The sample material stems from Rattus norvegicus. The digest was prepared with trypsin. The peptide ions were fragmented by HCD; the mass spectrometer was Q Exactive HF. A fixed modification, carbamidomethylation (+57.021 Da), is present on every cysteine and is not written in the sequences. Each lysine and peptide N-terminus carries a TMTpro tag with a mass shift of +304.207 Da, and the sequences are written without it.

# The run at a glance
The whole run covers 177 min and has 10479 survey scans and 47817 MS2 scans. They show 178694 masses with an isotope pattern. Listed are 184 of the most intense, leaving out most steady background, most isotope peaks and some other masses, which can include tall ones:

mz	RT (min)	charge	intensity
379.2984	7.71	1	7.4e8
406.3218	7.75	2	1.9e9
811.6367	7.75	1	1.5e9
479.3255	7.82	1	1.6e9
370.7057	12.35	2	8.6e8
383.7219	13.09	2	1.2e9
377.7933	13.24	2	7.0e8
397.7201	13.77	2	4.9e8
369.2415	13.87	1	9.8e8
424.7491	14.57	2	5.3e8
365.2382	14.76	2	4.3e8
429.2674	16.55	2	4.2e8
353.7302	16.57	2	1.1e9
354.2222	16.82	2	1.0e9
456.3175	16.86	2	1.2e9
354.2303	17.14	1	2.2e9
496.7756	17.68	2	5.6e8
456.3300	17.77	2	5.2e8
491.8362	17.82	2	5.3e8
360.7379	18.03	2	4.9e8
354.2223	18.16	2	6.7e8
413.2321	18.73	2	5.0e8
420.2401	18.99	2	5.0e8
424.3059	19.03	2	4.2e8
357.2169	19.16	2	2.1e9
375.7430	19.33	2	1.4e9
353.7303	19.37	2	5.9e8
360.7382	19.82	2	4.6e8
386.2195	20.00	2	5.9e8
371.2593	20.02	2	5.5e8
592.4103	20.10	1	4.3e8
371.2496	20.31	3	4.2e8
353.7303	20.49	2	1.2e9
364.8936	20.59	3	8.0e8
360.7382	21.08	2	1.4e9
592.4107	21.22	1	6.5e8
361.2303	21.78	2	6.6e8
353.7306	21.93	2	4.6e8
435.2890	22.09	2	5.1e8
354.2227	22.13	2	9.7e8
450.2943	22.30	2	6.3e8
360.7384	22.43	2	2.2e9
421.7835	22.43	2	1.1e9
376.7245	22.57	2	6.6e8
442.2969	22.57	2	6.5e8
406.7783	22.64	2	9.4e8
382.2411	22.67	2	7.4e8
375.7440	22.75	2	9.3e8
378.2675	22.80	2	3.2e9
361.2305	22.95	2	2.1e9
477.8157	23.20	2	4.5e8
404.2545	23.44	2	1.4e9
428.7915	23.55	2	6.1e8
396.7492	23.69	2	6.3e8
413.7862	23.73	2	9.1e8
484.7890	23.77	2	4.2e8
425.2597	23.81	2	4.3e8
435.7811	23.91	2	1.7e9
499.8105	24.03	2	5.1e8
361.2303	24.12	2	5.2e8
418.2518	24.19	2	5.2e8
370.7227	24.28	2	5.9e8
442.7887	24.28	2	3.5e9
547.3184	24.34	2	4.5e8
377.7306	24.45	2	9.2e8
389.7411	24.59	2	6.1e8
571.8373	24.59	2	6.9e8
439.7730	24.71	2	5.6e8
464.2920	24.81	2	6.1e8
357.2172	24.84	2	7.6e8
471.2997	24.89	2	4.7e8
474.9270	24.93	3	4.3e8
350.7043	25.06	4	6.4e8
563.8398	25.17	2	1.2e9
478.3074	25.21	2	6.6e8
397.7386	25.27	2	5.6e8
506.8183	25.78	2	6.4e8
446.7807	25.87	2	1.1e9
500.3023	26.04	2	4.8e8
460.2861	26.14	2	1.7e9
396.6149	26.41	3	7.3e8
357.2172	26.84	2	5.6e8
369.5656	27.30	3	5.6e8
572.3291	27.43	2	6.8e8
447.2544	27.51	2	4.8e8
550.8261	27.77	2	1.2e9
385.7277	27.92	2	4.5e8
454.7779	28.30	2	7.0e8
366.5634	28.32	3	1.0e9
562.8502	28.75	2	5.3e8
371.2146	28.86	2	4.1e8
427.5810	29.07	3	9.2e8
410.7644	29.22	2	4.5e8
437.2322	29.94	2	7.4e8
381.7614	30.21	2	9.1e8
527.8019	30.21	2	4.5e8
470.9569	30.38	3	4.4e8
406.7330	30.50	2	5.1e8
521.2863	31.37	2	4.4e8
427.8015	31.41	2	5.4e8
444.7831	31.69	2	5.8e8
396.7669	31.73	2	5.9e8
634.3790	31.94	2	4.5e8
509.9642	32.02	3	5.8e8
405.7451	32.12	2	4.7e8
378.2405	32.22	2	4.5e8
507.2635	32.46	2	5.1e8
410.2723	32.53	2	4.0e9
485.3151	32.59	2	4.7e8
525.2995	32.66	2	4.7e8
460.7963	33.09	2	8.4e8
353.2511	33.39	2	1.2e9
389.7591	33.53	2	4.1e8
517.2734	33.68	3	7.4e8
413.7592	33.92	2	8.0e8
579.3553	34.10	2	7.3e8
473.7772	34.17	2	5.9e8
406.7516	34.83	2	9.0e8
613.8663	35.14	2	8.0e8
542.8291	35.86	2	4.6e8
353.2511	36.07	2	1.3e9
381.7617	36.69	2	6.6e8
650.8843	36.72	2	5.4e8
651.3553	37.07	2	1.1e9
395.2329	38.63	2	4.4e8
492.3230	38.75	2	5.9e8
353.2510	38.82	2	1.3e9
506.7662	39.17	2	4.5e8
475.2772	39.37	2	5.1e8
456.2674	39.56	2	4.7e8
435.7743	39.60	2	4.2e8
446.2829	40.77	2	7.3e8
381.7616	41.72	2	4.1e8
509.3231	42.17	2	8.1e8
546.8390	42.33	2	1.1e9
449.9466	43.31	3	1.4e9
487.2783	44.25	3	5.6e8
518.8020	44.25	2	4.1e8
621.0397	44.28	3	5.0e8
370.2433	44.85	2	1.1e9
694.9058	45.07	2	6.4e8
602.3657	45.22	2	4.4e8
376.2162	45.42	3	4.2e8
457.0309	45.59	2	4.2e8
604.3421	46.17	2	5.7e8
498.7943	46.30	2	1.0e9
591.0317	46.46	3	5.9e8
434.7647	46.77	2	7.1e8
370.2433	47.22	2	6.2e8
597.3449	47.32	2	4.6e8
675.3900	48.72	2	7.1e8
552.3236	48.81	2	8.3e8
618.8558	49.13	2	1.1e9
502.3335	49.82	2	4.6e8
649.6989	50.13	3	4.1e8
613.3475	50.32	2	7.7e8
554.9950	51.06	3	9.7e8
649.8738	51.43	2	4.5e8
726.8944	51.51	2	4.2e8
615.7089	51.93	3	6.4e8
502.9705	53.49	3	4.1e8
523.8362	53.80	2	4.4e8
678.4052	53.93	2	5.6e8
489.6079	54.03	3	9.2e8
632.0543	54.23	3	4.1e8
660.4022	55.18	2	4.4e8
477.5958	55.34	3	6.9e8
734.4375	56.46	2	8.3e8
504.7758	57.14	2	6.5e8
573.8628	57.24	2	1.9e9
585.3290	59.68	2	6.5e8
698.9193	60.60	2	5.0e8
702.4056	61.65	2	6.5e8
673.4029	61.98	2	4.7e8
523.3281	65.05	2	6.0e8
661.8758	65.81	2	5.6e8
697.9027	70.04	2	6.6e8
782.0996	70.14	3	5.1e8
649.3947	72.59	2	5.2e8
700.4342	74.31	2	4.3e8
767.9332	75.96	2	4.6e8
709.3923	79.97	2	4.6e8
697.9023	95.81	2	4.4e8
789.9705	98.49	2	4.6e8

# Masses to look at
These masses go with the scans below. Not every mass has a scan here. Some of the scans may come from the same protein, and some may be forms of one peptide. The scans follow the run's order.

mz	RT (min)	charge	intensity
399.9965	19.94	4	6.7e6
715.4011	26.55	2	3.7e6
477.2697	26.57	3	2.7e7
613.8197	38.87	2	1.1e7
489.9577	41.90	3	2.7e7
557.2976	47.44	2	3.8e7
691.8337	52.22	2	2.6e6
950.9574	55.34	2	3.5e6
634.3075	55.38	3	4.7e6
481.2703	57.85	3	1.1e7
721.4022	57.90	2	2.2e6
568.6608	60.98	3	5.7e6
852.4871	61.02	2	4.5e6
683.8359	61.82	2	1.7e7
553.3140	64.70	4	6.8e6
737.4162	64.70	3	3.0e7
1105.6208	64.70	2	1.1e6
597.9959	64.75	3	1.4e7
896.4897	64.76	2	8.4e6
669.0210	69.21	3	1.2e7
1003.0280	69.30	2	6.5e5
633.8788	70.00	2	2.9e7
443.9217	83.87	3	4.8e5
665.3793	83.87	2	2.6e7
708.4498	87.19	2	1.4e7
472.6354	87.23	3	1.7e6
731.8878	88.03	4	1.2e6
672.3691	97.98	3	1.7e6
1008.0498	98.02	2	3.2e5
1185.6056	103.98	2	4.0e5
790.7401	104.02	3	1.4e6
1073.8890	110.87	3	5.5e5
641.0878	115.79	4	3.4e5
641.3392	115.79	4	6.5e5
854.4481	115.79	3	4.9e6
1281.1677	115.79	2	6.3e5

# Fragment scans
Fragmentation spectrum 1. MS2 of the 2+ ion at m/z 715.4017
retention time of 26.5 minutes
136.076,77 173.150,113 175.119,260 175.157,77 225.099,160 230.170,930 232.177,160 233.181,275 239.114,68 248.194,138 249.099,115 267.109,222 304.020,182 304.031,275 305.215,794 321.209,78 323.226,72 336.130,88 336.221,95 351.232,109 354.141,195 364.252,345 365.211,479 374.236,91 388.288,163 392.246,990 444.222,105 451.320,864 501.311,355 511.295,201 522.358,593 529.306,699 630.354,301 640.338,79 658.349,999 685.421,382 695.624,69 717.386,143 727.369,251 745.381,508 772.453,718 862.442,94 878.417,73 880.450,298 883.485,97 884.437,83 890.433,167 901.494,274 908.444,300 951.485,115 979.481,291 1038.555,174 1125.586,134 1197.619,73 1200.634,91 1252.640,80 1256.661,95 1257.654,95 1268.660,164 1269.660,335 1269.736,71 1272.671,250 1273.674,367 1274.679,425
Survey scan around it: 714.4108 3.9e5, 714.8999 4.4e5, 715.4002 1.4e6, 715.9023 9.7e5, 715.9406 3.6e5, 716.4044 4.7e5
Assignments: 658.349: b3, 392.246: b1, 451.320: y1, 305.215: intact tag, 772.453: y4, 529.306: b2, 522.358: y2, 745.381: b4, 685.421: y3, 501.311: a2, 364.252: a1, 630.354: a3, 908.444: b5, 880.450: a5, 979.481: b6, 901.494: y5, 727.369: b4-H2O, 267.109: internal HE, 511.295: b2-H2O, 354.141: internal HES, 1038.555: y6, 890.433: b5-H2O, 717.386: a4, 249.099: internal HE-H2O, 951.485: a6, 883.485: y5-H2O, 336.130: internal HES-H2O, 640.338: b3-H2O, 136.076: immonium Y, 239.114: internal HE-CO
Proposed peptide: SHESYAK
Match confidence: secure

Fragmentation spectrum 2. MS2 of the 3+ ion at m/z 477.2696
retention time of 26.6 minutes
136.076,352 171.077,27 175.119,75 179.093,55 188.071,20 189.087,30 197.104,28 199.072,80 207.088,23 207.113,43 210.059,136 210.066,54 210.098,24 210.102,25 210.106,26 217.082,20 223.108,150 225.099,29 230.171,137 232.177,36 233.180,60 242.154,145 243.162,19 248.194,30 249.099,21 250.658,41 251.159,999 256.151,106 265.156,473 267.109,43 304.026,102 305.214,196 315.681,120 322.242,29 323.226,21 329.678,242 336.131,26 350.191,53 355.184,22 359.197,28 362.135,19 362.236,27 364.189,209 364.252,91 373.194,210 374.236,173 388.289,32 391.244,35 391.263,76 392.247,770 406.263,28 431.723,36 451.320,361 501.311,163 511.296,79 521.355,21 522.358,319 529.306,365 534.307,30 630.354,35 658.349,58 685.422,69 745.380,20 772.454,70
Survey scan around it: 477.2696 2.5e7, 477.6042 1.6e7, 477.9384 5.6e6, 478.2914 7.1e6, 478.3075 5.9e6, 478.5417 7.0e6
Same neutral mass as scan 1, in a different charge state and at about the same time. The peaks in common include scan 1's b1, b2, b3, b4, y1, y2, y3 and y4.
Assignments: 392.247: b1, 265.156: b2^2, 529.306: b2, 451.320: y1, 136.076: immonium Y, 522.358: y2, 329.678: b3^2, 373.194: b4^2, 364.189: b4-H2O^2, 305.214: intact tag, 501.311: a2, 256.151: b2-H2O^2, 364.252: a1, 199.072: internal ES-H2O, 511.296: b2-H2O, 772.454: y4, 685.422: y3, 658.349: b3, 267.109: internal HE, 630.354: a3, 189.087: internal ES-CO, 249.099: internal HE-H2O, 745.380: b4, 217.082: internal ES
Proposed peptide: SHESYAK
Match confidence: secure

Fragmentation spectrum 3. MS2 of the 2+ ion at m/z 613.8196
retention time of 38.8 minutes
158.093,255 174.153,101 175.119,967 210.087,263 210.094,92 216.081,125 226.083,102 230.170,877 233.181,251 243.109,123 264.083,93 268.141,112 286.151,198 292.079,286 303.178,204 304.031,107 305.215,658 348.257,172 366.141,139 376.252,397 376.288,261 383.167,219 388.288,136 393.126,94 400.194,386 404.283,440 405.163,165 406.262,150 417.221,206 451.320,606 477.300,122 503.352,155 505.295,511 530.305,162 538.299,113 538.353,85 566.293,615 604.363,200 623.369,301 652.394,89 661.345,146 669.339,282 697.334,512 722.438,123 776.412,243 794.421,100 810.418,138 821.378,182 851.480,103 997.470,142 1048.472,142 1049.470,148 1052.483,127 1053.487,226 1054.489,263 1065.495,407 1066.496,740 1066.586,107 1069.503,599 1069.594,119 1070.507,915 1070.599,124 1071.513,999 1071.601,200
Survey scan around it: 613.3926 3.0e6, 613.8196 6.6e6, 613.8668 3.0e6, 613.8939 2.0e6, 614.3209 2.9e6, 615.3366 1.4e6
Assignments: 175.119: y1, 305.215: intact tag, 566.293: b2, 697.334: b3, 400.194: y3-NH3, 669.339: a3, 158.093: y1-NH3, 417.221: y3, 303.178: y2, 286.151: y2-NH3, 821.378: y6, 405.163: internal CML, 530.305: y4, 406.262: b1, 661.345: y5, 810.418: b4, 538.299: a2
Proposed peptide: TCMLNQR
Match confidence: secure

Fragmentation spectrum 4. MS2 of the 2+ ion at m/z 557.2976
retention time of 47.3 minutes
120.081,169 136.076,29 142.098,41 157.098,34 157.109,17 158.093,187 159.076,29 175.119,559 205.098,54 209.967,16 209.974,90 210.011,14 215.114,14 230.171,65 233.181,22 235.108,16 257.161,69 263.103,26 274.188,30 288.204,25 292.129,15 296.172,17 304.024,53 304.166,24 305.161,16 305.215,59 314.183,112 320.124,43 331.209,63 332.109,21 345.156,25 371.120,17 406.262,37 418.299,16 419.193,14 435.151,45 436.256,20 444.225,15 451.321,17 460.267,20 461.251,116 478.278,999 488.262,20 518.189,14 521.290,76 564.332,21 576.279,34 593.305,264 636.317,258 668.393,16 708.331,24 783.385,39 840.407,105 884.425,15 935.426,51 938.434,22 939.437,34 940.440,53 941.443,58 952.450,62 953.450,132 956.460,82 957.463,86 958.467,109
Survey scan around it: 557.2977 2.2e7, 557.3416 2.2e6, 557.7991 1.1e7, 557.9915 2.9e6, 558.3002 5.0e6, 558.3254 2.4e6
Assignments: 478.278: y4, 175.119: y1, 593.305: y5, 636.317: b3, 158.093: y1-NH3, 120.081: immonium F, 461.251: y4-NH3, 314.183: y3-NH3, 840.407: b5, 521.290: b2, 257.161: y2-NH3, 331.209: y3, 305.215: intact tag, 205.098: internal FG, 435.151: internal DDFG, 320.124: internal DFG, 783.385: b4, 406.262: b1, 157.098: internal GV, 576.279: y5-NH3, 274.188: y2, 263.103: internal DF, 304.166: internal FGV, 708.331: y6, 460.267: y4-H2O, 157.109: y1-H2O, 235.108: internal DF-CO, 419.193: internal DFGV
Proposed peptide: TDDFGVR
Match confidence: secure

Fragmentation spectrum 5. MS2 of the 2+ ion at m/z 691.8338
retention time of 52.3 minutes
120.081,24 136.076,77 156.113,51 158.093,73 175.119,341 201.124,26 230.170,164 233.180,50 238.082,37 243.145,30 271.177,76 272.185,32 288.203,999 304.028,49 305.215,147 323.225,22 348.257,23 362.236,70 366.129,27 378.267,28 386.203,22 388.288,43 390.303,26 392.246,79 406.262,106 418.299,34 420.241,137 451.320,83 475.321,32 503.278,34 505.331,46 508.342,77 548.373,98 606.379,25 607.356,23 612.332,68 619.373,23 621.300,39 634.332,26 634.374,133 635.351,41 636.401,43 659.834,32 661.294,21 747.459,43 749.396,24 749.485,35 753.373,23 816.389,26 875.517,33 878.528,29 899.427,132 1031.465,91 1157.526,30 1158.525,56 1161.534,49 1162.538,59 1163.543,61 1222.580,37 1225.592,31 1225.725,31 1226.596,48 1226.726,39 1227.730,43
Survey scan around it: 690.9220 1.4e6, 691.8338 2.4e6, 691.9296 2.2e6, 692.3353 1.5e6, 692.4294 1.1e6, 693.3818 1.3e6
Assignments: 288.203: y2, 175.119: y1, 305.215: intact tag, 420.241: b1, 899.427: y7-CH4SO, 1031.465: b6-CH4SO, 392.246: a1, 136.076: immonium Y, 271.177: y2-NH3, 158.093: y1-NH3, 503.278: b2-CH4SO, 659.834: precursor-CH4SO^2, 366.129: internal SYD, 816.389: y6, 753.373: b4-CH4SO, 386.203: y3-NH3
Proposed peptide: DM(ox)YSYDIR
Match confidence: secure

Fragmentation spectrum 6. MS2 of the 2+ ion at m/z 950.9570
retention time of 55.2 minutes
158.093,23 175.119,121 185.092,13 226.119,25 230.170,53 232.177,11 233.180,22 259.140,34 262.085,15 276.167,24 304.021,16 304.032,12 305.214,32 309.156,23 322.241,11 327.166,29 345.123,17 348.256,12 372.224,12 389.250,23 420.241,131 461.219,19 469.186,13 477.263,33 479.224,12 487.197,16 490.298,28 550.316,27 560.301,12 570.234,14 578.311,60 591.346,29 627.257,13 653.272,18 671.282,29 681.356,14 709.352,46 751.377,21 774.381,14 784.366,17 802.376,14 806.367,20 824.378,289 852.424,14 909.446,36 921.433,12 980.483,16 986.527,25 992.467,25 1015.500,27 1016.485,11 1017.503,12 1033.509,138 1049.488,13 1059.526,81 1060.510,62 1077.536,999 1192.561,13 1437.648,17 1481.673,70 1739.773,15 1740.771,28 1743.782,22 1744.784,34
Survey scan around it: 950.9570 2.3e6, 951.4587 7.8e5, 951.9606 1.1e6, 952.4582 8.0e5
Assignments: 1077.536: y10, 824.378: b5, 420.241: b1, 175.119: y1, 1059.526: y10-H2O, 1481.673: y14, 1060.510: y10-NH3, 578.311: b3, 709.352: b4, 909.446: y8, 259.140: y2-NH3, 477.263: b2, 305.214: intact tag, 327.166: internal PAGT, 591.346: y5, 490.298: y4, 550.316: a3, 226.119: internal PAG, 992.467: b7, 276.167: y2, 389.250: y3, 158.093: y1-NH3, 751.377: y6, 806.367: b5-H2O, 980.483: y9, 487.197: internal PAGTC, 262.085: internal TC, 681.356: a4, 852.424: y7, 1192.561: y11, 1049.488: b8, 921.433: b6, 372.224: y3-NH3, 560.301: b3-H2O
Proposed peptide: DGTMDPAGTCTTLTR
Match confidence: secure

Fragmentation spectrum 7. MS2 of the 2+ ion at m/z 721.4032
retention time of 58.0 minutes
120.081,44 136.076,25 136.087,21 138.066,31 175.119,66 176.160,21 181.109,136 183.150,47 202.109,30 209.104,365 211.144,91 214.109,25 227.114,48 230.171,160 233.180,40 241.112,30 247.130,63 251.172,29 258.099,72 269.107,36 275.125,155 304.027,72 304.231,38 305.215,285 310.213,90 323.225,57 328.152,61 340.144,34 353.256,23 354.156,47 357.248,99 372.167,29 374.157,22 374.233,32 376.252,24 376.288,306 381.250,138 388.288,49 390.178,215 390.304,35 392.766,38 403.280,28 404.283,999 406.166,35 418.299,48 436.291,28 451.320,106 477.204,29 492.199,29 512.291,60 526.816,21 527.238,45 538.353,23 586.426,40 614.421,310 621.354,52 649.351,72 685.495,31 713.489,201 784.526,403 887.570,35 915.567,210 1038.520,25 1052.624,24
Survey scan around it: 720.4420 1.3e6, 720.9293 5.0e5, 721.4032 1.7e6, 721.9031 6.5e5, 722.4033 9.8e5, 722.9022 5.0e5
Assignments: 404.283: b1, 784.526: b5, 209.104: internal HA, 614.421: b3, 376.288: a1, 305.215: intact tag, 390.178: y3, 915.567: b6, 713.489: b4, 275.125: internal HH, 381.250: internal PLVA, 181.109: internal HA-CO, 211.144: internal PL, 310.213: internal PLV, 649.351: internal PLVAMH, 247.130: internal HH-CO, 512.291: internal PLVAM, 183.150: internal PL-CO, 527.238: y4, 586.426: a3, 269.107: internal MH, 887.570: a6, 406.166: internal MHH, 340.144: internal AMH, 685.495: a4, 241.112: internal MH-CO, 372.167: y3-H2O, 477.204: internal AMHH, 136.076: immonium Y, 1038.520: y9, 1052.624: b7, 526.816: b7^2
Proposed peptide: VPLVAMHHAY
Match confidence: secure

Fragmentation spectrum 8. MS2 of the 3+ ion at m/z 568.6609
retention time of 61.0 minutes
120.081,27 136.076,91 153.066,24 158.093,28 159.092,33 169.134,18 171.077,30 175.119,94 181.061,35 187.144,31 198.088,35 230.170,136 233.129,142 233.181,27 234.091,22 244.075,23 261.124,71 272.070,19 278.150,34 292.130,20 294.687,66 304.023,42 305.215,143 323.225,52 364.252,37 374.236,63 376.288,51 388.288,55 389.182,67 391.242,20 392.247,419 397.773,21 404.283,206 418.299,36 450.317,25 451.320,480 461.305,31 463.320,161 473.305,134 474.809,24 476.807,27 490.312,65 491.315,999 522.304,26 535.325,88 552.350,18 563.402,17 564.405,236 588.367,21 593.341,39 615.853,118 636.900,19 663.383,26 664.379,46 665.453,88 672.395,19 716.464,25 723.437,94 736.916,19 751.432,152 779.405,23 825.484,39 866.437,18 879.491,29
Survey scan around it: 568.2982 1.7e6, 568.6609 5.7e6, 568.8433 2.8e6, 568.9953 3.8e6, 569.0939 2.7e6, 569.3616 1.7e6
Assignments: 491.315: b2, 451.320: y1, 392.247: b1, 564.405: y2, 463.320: a2, 751.432: b4, 305.215: intact tag, 233.129: internal PY-CO, 473.305: b2-H2O, 723.437: a4, 136.076: immonium Y, 665.453: y3, 261.124: internal PY, 389.182: internal PYQ, 825.484: y4, 364.252: a1, 879.491: b5, 588.367: b3, 292.130: internal YQ
Proposed peptide: SVPYQCTLK
Match confidence: secure

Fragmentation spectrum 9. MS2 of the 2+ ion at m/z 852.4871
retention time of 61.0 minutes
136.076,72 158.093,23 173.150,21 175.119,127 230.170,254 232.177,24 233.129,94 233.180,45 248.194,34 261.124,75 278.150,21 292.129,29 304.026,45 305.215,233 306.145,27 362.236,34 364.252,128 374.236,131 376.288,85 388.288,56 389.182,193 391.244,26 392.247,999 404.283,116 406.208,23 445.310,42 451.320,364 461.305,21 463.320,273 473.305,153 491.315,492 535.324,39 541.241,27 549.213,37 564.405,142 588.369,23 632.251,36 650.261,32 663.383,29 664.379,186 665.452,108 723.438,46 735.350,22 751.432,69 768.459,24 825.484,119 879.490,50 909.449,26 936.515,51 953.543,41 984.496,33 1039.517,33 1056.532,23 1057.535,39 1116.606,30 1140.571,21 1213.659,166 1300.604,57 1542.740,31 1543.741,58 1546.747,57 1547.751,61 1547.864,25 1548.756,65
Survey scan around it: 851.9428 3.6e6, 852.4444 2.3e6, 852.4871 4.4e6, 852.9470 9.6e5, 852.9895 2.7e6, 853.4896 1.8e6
The same neutral mass as scan 8, in a different charge state and at about the same time. Recurring here: that scan's b2, b3, b4, b5, y1, y2, y3 and y4.
Assignments: 392.247: b1, 491.315: b2, 451.320: y1, 463.320: a2, 305.215: intact tag, 389.182: internal PYQ, 1213.659: y7, 473.305: b2-H2O, 564.405: y2, 364.252: a1, 825.484: y4, 665.452: y3, 233.129: internal PY-CO, 261.124: internal PY, 136.076: immonium Y, 751.432: b4, 936.515: y5-NH3, 879.490: b5, 723.438: a4, 953.543: y5, 549.213: internal PYQC, 1039.517: b6, 650.261: internal PYQCT, 1116.606: y6, 292.129: internal YQ, 588.369: b3, 1140.571: b7
Proposed peptide: SVPYQCTLK
Match confidence: secure

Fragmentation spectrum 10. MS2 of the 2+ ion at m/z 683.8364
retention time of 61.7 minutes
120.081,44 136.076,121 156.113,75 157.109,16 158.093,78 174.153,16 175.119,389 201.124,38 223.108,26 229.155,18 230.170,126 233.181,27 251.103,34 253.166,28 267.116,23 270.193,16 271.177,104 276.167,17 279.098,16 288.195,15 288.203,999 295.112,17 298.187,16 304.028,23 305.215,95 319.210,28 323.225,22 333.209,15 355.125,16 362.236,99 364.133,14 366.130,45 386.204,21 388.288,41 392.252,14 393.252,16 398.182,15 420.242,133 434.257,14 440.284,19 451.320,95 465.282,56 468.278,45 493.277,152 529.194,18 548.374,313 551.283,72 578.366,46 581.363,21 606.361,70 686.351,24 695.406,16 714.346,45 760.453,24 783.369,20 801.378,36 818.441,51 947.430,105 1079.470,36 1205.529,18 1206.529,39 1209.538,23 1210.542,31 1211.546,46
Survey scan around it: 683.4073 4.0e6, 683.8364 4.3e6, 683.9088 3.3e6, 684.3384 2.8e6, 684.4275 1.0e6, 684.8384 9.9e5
Compared with scan 5, the neutral mass is about 15.99 Da lighter. The peaks in common include scan 5's b1, y1 and y2.
Assignments: 288.203: y2, 175.119: y1, 420.242: b1, 136.076: immonium Y, 947.430: y7, 271.177: y2-NH3, 305.215: intact tag, 158.093: y1-NH3, 551.283: b2, 714.346: b3, 366.130: internal SYD, 1079.470: b6, 801.378: b4, 251.103: internal YS, 223.108: internal YS-CO, 686.351: a3, 267.116: internal MY-CO, 386.204: y3-NH3, 783.369: b4-H2O, 529.194: internal YSYD, 295.112: internal MY, 279.098: internal YD, 270.193: y2-H2O, 157.109: y1-H2O
Proposed peptide: DMYSYDIR
Match confidence: secure

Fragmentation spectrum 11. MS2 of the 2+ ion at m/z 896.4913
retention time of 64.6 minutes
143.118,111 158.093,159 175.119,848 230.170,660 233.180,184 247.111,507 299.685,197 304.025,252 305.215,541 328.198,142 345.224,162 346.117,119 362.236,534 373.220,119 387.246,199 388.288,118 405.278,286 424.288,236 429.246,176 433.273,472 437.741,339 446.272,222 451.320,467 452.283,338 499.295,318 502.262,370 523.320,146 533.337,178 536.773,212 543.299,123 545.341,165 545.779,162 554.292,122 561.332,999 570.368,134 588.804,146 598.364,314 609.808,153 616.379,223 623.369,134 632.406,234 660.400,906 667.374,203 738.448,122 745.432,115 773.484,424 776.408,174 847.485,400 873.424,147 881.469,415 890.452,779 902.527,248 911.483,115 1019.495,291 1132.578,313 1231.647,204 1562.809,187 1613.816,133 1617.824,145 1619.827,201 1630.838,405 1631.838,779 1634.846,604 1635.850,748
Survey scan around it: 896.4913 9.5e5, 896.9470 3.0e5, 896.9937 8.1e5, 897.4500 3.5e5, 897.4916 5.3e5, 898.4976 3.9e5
Assignments: 561.332: b3, 660.400: b4, 175.119: y1, 890.452: y8, 305.215: intact tag, 362.236: b1, 433.273: b2, 773.484: b5, 598.364: y6-H2O, 1132.578: y10, 1019.495: y9, 405.278: a2, 902.527: b6, 632.406: a4, 616.379: y6, 446.272: y4, 1231.647: y11, 533.337: a3, 429.246: y4-NH3, 776.408: y7, 545.341: y5, 345.224: y3, 158.093: y1-NH3, 873.424: y8-NH3, 328.198: y3-NH3, 346.117: internal NCA
Proposed peptide: GAQVIENCAVTGIR
Match confidence: secure

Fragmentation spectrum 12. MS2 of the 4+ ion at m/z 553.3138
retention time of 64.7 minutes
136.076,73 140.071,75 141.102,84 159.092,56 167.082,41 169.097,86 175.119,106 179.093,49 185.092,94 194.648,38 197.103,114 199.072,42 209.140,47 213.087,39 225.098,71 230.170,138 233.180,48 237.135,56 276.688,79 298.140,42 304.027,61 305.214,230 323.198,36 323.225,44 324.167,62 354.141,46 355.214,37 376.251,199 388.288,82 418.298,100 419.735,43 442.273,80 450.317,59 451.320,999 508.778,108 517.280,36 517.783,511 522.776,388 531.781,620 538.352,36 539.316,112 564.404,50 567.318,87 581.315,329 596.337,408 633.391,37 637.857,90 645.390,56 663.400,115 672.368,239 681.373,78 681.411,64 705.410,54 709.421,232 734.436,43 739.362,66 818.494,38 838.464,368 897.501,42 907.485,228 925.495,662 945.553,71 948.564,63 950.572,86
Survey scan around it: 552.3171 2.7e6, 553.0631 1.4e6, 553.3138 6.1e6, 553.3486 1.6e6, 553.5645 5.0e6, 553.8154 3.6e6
Assignments: 451.320: y1, 925.495: b6, 531.781: b7^2, 596.337: b3, 522.776: b7-H2O^2, 838.464: b5, 581.315: b8^2, 672.368: b10-H2O^2, 709.421: b4, 305.214: intact tag, 907.485: b6-H2O, 376.251: b1, 663.400: y3-H2O, 197.103: internal SH-CO, 539.316: b2, 185.092: internal SP, 637.857: b9^2, 169.097: internal PA, 141.102: internal PA-CO, 276.688: y2^2, 681.373: b10^2, 136.076: immonium Y, 225.098: internal SH, 681.411: y3, 324.167: internal SHV, 237.135: internal HV, 209.140: internal HV-CO, 354.141: internal ESH, 734.436: y4-H2O, 897.501: a6, 298.140: internal PAE, 167.082: internal SP-H2O
Proposed peptide: AYGIESHVLSPAETK
Match confidence: secure

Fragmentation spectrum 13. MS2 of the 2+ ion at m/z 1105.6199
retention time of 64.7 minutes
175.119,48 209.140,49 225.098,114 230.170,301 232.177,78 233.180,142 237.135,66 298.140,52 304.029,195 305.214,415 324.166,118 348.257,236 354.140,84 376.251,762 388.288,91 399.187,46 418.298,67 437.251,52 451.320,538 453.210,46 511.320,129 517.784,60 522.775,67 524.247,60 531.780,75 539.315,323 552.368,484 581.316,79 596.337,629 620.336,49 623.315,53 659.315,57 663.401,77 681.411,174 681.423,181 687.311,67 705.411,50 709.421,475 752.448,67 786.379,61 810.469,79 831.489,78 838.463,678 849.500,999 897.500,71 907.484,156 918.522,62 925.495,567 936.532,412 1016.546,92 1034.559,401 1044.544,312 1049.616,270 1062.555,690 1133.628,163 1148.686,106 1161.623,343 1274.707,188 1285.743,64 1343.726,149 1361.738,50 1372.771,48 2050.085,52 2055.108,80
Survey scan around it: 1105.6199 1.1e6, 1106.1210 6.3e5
Same neutral mass as scan 12, in a different charge state and at about the same time. The peaks in common include that scan's b3, b4, b5, b6, b7^2, b8^2, y1 and y3.
Assignments: 849.500: y5, 376.251: b1, 1062.555: b7, 838.463: b5, 596.337: b3, 925.495: b6, 451.320: y1, 552.368: y2, 709.421: b4, 305.214: intact tag, 936.532: y6, 1034.559: a7, 1161.623: b8, 539.315: b2, 1044.544: b7-H2O, 1049.616: y7, 348.257: a1, 1274.707: b9, 681.423: a4, 681.411: y3, 1133.628: a8, 907.484: b6-H2O, 1343.726: b10-H2O, 511.320: a2, 324.166: internal SHV, 225.098: internal SH, 1148.686: y8, 354.140: internal ESH, 581.316: b8^2, 810.469: a5, 831.489: y5-H2O, 663.401: y3-H2O, 531.780: b7^2, 897.500: a6, 522.775: b7-H2O^2, 752.448: y4, 237.135: internal HV, 1285.743: y9, 918.522: y6-H2O, 298.140: internal PAE, 437.251: internal SHVL, 1361.738: b10, 209.140: internal HV-CO, 1372.771: y10, 399.187: internal PAET, 453.210: internal ESHV
Proposed peptide: AYGIESHVLSPAETK
Match confidence: secure

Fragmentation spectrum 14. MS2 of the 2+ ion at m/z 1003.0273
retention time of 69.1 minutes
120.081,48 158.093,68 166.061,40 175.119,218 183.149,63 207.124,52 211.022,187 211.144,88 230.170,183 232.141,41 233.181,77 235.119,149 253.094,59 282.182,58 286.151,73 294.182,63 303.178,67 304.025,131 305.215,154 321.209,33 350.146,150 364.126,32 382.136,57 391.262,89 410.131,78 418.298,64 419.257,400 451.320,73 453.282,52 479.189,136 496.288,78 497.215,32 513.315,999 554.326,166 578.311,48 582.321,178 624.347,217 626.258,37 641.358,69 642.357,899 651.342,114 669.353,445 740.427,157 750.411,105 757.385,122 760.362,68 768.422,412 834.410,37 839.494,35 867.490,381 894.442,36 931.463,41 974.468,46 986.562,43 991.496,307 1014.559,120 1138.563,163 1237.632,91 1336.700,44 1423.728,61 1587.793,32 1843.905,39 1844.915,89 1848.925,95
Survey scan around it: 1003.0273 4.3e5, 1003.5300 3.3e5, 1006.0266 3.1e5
Assignments: 513.315: y5, 642.357: y6, 669.353: b3, 768.422: b4, 419.257: b1, 867.490: b5, 991.496: y9, 175.119: y1, 624.347: y6-H2O, 582.321: b2, 554.326: a2, 1138.563: y10, 740.427: a4, 305.215: intact tag, 350.146: internal PHD, 235.119: internal PH, 479.189: internal PHDE, 757.385: y7, 1014.559: b6, 651.342: b3-H2O, 750.411: b4-H2O, 1237.632: y11, 391.262: a1, 211.144: internal PL, 496.288: y5-NH3, 286.151: y3-NH3, 641.358: a3, 158.093: y1-NH3, 303.178: y3, 183.149: internal PL-CO, 1423.728: y13, 253.094: internal HD, 282.182: internal PLA, 382.136: internal HDE, 207.124: internal PH-CO, 120.081: immonium F, 974.468: y9-NH3, 1336.700: y12, 986.562: a6, 232.141: y2, 894.442: y8, 839.494: a5, 497.215: internal FPHD, 364.126: internal HDE-H2O
Proposed peptide: NYSVVFPHDEPLAGR
Match confidence: secure

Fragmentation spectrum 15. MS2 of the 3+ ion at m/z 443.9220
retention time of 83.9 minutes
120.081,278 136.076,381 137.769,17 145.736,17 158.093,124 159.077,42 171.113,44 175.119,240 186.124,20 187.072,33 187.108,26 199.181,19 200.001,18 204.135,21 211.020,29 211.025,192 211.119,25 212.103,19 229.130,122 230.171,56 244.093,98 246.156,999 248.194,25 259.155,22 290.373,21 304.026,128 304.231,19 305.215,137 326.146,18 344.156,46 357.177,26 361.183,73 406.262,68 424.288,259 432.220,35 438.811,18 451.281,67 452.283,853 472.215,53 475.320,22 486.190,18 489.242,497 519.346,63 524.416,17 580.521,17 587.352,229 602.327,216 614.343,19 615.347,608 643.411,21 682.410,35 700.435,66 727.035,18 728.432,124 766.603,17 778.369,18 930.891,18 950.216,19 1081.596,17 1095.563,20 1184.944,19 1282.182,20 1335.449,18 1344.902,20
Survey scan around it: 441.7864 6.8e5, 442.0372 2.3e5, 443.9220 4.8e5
Assignments: 246.156: y2, 452.283: b1, 615.347: b2, 489.242: y5, 136.076: immonium Y, 120.081: immonium F, 424.288: a1, 175.119: y1, 587.352: a2, 602.327: y6, 305.215: intact tag, 728.432: b3, 158.093: y1-NH3, 229.130: y2-NH3, 244.093: internal GAD, 361.183: y3, 700.435: a3, 472.215: y5-NH3, 344.156: y3-NH3, 171.113: internal LG, 159.077: internal AD-CO, 432.220: y4, 187.072: internal AD, 357.177: internal LGAD
Proposed peptide: FYLLGADAR
Match confidence: secure

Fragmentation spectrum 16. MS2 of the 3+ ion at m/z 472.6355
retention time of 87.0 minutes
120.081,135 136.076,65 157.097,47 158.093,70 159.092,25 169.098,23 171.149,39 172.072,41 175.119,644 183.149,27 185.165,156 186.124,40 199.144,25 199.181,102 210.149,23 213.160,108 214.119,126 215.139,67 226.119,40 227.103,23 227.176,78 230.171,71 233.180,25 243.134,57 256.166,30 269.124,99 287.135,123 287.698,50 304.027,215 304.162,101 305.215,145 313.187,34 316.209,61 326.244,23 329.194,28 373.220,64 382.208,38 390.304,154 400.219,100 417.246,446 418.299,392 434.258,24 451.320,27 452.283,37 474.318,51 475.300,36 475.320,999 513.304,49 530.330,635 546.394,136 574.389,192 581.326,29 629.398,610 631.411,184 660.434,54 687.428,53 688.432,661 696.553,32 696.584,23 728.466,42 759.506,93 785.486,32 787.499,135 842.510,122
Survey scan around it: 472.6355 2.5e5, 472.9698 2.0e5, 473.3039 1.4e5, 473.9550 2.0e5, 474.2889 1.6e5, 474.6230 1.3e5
Assignments: 475.320: b2, 688.432: b5, 175.119: y1, 530.330: y4, 629.398: y5, 417.246: y3, 418.299: b1, 574.389: b3, 631.411: b4, 185.165: internal VL-CO, 390.304: a1, 305.215: intact tag, 546.394: a3, 787.499: b6, 214.119: internal GVG, 287.135: y2-NH3, 842.510: y8, 213.160: internal VL, 199.181: internal LL-CO, 304.162: y2, 400.219: y3-NH3, 759.506: a6, 227.176: internal LL, 158.093: y1-NH3, 215.139: internal LE-CO, 243.134: internal LE, 660.434: a5, 513.304: y4-NH3, 157.097: internal GV, 728.466: y6, 171.149: internal VV-CO, 313.187: internal VGGV, 785.486: y7, 256.166: internal GVV, 199.144: internal VV, 326.244: internal VLL
Proposed peptide: LGVGGVVLLER
Match confidence: secure

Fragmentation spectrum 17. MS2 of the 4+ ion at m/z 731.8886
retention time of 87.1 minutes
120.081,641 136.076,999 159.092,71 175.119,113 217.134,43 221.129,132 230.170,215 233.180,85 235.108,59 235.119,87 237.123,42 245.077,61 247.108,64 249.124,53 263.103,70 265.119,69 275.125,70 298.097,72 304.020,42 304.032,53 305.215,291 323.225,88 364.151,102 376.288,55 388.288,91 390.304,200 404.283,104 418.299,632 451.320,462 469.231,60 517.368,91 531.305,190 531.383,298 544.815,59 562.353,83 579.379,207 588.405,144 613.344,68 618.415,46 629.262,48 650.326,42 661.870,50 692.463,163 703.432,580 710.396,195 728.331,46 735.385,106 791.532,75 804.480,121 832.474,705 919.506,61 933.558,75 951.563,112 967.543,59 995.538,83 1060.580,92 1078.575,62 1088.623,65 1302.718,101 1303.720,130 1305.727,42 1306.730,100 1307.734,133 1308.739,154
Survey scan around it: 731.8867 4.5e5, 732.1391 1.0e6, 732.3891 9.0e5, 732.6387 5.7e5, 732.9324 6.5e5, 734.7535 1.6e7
Assignments: 136.076: immonium Y, 832.474: b5, 120.081: immonium F, 418.299: b1, 703.432: b4, 451.320: y1, 531.383: b2, 305.215: intact tag, 579.379: y2, 390.304: a1, 710.396: y9^2, 692.463: y3, 588.405: b3, 221.129: internal TF-CO, 804.480: a5, 951.563: y5, 364.151: internal TFD, 235.119: internal PH, 562.353: y2-NH3, 995.538: b6, 791.532: y4, 298.097: internal HC, 275.125: internal HH, 263.103: internal FD, 265.119: internal YT, 613.344: y7^2, 1088.623: y6, 247.108: internal YT-H2O, 1078.575: b7-H2O, 245.077: internal DE, 469.231: internal PPHH, 544.815: y6^2, 967.543: a6, 235.108: internal FD-CO, 249.124: internal TF, 661.870: y8^2, 629.262: internal PPHHC, 728.331: internal PPHHCV, 237.123: internal YT-CO
Proposed peptide: LLGDEYTFDFPPHHCVIQK
Match confidence: secure

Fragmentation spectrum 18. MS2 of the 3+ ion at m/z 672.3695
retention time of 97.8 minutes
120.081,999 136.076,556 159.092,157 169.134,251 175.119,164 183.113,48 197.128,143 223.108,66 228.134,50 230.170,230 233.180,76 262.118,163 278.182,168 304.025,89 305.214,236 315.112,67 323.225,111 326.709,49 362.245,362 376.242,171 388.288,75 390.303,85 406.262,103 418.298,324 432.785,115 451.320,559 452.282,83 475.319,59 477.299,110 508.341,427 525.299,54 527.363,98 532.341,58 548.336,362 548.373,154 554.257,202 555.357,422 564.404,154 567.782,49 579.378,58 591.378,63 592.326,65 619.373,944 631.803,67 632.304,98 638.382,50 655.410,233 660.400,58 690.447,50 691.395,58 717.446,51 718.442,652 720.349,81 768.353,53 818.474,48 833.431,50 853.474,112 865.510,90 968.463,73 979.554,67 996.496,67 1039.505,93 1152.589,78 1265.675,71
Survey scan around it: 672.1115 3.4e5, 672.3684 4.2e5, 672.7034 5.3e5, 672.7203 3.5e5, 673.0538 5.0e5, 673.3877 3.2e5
Assignments: 120.081: immonium F, 619.373: b4, 718.442: b5, 451.320: y1, 136.076: immonium Y, 508.341: y2, 548.336: b3, 305.214: intact tag, 655.410: y3, 262.118: internal FN, 477.299: b2, 406.262: b1, 865.510: b6, 979.554: b7, 591.378: a4, 638.382: y3-NH3, 690.447: a5, 818.474: y4
Proposed peptide: TAAAVFNMSYFGK
Match confidence: secure

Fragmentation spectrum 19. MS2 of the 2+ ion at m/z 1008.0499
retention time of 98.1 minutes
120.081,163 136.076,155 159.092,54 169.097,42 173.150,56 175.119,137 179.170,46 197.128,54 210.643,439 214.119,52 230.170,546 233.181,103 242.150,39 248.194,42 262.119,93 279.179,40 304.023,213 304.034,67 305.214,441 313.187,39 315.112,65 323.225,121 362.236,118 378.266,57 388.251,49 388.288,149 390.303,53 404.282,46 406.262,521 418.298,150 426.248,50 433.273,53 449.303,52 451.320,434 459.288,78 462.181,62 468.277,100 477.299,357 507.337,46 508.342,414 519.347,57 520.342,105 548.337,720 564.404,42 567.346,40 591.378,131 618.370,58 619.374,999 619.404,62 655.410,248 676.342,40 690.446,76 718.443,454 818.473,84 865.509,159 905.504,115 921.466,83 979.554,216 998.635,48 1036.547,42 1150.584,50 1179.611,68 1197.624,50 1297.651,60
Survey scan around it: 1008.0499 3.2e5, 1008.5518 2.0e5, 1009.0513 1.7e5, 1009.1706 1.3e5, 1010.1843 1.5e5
The same neutral mass as scan 18, at another charge and at about the same time. Shared peaks include that scan's b4, b5, b6, b7, y1, y2, y3 and y4.
Assignments: 619.374: b4, 548.337: b3, 406.262: b1, 718.443: b5, 305.214: intact tag, 451.320: y1, 508.342: y2, 477.299: b2, 655.410: y3, 979.554: b7, 120.081: immonium F, 865.509: b6, 136.076: immonium Y, 591.378: a4, 905.504: y5, 520.342: a3, 262.119: internal FN, 818.473: y4, 459.288: b2-H2O, 690.446: a5, 1179.611: b9-H2O, 1297.651: y8, 378.266: a1, 449.303: a2, 214.119: internal AAA, 1197.624: b9, 1150.584: y7, 1036.547: y6, 313.187: internal AAAV, 242.150: internal AAV
Proposed peptide: TAAAVFNMSYFGK
Match confidence: secure

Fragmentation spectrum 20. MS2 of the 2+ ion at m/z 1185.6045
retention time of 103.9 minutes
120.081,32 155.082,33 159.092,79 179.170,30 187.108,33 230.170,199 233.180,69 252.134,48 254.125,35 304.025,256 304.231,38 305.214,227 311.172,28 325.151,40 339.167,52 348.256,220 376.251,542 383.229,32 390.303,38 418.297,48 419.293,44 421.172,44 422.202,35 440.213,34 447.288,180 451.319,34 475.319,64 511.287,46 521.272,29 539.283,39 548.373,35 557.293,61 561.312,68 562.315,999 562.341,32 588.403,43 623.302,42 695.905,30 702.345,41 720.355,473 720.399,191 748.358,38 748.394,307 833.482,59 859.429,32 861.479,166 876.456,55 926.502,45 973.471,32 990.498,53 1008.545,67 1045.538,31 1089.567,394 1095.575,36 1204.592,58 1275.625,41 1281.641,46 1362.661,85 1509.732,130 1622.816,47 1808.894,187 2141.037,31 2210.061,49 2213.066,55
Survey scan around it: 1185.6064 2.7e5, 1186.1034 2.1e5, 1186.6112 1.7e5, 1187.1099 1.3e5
Assignments: 562.315: b3, 376.251: b1, 720.355: y7, 1089.567: y10, 748.394: b4, 305.214: intact tag, 348.256: a1, 720.399: a4, 1808.894: y16, 447.288: b2, 861.479: b5, 1509.732: y14, 1362.661: y13, 159.092: immonium W, 1008.545: b6, 833.482: a5, 1204.592: y11, 876.456: y8, 990.498: y9, 339.167: internal PPGS, 252.134: internal PPG, 1622.816: y15, 1281.641: b9, 419.293: a2, 421.172: internal FSAD, 623.302: y6, 702.345: y7-H2O, 1275.625: y12, 539.283: internal PPGSTV, 1095.575: b7, 440.213: internal PPGST, 155.082: internal PG, 859.429: y8-NH3, 120.081: immonium F, 973.471: y9-NH3, 1045.538: b17^2
Proposed peptide: AADWLFSADVNRPPGSTVY
Match confidence: secure

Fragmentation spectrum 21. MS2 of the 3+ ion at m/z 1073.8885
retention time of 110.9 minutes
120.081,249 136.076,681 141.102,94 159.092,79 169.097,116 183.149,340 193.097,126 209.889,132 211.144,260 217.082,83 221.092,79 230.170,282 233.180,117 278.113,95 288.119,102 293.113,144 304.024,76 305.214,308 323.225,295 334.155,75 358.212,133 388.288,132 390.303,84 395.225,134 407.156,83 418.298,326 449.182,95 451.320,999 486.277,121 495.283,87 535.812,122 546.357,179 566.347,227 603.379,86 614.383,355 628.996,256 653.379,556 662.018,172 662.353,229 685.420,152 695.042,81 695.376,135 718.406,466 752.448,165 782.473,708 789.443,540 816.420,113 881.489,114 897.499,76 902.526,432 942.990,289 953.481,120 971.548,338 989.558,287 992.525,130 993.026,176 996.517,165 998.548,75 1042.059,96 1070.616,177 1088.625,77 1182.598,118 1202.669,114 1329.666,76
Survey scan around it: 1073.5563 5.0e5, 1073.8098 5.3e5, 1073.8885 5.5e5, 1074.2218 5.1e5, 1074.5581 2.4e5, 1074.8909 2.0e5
Assignments: 451.320: y1, 136.076: immonium Y, 653.379: y3, 789.443: b5, 718.406: b4, 902.526: b6, 183.149: internal PI-CO, 971.548: b7-H2O, 418.298: b1, 305.214: intact tag, 989.558: b7, 211.144: internal PI, 120.081: immonium F, 566.347: y2, 546.357: b2, 1070.616: b8-H2O, 996.517: y6, 752.448: y4, 293.113: internal YE, 358.212: internal PIF, 193.097: internal GY-CO, 1182.598: y7, 881.489: y5, 1202.669: b10, 278.113: internal GGY, 449.182: internal FWD, 603.379: b3, 390.303: a1, 407.156: internal GGYE, 221.092: internal GY, 159.092: immonium W, 1088.625: b8, 1329.666: y8, 334.155: internal FW
Proposed peptide: LQGDALSVGGYEANPIFWDEVSDK as its M+1 isotope
Match confidence: probable

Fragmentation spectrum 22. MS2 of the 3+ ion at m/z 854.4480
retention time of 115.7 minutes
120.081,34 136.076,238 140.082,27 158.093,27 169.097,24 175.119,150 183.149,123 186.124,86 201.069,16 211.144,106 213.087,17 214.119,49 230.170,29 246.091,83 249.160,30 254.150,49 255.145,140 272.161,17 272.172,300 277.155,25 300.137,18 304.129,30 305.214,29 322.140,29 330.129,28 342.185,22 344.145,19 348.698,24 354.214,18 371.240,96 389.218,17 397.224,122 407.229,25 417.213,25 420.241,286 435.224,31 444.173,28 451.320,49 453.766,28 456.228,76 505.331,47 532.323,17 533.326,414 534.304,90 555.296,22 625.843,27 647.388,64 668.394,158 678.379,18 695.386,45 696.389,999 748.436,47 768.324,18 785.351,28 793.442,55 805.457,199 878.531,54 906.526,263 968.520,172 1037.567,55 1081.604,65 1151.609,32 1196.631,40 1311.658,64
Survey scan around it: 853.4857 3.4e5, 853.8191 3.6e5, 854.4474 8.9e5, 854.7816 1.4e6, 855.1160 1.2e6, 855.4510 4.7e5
Assignments: 696.389: b3, 533.326: b2, 272.172: y2, 420.241: b1, 906.526: b5, 136.076: immonium Y, 805.457: y7, 968.520: y8, 668.394: a3, 175.119: y1, 255.145: y2-NH3, 183.149: internal PL-CO, 211.144: internal PL, 371.240: y3, 534.304: y4, 186.124: y3^2, 246.091: internal MN, 456.228: internal PLMN, 1081.604: y9, 1311.658: y11, 647.388: y5, 1037.567: b6, 793.442: b4, 878.531: a5, 254.150: internal GTL-H2O, 214.119: internal NV, 748.436: y6, 505.331: a2, 1196.631: y10, 1151.609: b7, 435.224: internal LYGT, 249.160: internal LY-CO, 304.129: internal YGT-H2O, 305.214: intact tag, 322.140: internal YGT, 444.173: internal NVDD, 330.129: internal VDD, 158.093: y1-NH3, 277.155: internal LY, 342.185: internal PLM, 555.296: internal PLMNV, 344.145: internal DDL, 678.379: b3-H2O, 354.214: y3-NH3, 272.161: internal GTL
Proposed peptide: DLYPLMNVDDLYGTLYVPR
Match confidence: secure

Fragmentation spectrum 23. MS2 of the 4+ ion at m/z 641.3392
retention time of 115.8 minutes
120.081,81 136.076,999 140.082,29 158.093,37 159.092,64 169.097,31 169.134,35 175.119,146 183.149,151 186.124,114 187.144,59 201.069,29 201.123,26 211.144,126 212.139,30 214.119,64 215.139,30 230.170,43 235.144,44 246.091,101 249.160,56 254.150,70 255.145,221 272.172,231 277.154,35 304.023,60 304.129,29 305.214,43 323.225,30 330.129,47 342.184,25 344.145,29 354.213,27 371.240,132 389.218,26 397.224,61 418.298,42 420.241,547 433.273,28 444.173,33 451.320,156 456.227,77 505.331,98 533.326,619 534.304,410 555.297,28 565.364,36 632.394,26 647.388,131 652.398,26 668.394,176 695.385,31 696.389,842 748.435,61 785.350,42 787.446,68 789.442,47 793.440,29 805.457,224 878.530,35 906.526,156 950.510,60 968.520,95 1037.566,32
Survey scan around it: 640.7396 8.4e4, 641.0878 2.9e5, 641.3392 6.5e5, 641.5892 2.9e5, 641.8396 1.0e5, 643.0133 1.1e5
Assignments: 136.076: immonium Y, 696.389: b3, 533.326: b2, 420.241: b1, 534.304: y4, 272.172: y2, 805.457: y7, 255.145: y2-NH3, 668.394: a3, 906.526: b5, 183.149: internal PL-CO, 175.119: y1, 371.240: y3, 647.388: y5, 211.144: internal PL, 186.124: y3^2, 246.091: internal MN, 505.331: a2, 968.520: y8, 456.227: internal PLMN, 787.446: y7-H2O, 214.119: internal NV, 748.435: y6, 950.510: y8-H2O, 187.144: internal TL-CO, 249.160: internal LY-CO, 330.129: internal VDD, 305.214: intact tag, 158.093: y1-NH3, 878.530: a5, 277.154: internal LY, 444.173: internal NVDD, 1037.566: b6, 215.139: internal TL, 344.145: internal DDL, 793.440: b4, 555.297: internal PLMNV, 354.213: y3-NH3, 342.184: internal PLM
Proposed peptide: DLYPLMNVDDLYGTLYVPR as its M+1 isotope
Match confidence: secure

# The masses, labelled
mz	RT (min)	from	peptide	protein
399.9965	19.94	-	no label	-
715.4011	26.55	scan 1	SHESYAK	Sardh
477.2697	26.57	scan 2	SHESYAK	Sardh
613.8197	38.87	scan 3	TCMLNQR	Sardh
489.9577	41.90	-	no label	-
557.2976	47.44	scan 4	TDDFGVR	Sardh
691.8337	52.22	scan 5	DM(ox)YSYDIR	Sardh
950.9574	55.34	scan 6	DGTMDPAGTCTTLTR	Sardh
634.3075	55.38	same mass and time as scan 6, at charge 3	DGTMDPAGTCTTLTR	Sardh
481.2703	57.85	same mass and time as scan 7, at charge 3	VPLVAMHHAY	Sardh
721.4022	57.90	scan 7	VPLVAMHHAY	Sardh
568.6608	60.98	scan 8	SVPYQCTLK	Sardh
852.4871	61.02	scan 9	SVPYQCTLK	Sardh
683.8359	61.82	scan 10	DMYSYDIR	Sardh
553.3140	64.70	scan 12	AYGIESHVLSPAETK	Sardh
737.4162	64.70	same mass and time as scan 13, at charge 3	AYGIESHVLSPAETK	Sardh
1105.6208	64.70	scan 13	AYGIESHVLSPAETK	Sardh
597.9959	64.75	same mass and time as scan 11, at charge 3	GAQVIENCAVTGIR	Sardh
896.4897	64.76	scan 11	GAQVIENCAVTGIR	Sardh
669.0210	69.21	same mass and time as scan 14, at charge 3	NYSVVFPHDEPLAGR	Sardh
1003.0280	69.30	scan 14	NYSVVFPHDEPLAGR	Sardh
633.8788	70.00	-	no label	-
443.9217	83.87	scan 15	FYLLGADAR	Sardh
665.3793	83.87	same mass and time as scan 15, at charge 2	FYLLGADAR	Sardh
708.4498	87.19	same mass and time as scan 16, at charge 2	LGVGGVVLLER	Sardh
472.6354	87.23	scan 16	LGVGGVVLLER	Sardh
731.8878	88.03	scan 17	LLGDEYTFDFPPHHCVIQK	Sardh
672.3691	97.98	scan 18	TAAAVFNMSYFGK	Sardh
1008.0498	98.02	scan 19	TAAAVFNMSYFGK	Sardh
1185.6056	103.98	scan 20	AADWLFSADVNRPPGSTVY	a variant or close relative of Sardh
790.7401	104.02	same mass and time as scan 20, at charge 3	AADWLFSADVNRPPGSTVY	a variant or close relative of Sardh
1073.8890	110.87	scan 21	LQGDALSVGGYEANPIFWDEVSDK as its M+1 isotope	Sardh
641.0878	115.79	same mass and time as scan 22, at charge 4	DLYPLMNVDDLYGTLYVPR	Sardh
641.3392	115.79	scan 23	DLYPLMNVDDLYGTLYVPR as its M+1 isotope	Sardh
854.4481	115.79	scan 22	DLYPLMNVDDLYGTLYVPR	Sardh
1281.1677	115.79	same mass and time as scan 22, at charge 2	DLYPLMNVDDLYGTLYVPR	Sardh

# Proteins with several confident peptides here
- Scans 1, 2, 3, 4, 5, 6, 7, 8, 9, 10, 11, 12, 13, 14, 15, 16, 17, 18, 19, 20, 21, 22 and 23: 17 peptides of Sarcosine dehydrogenase, mitochondrial (Sardh, Q64380) or of its close relatives.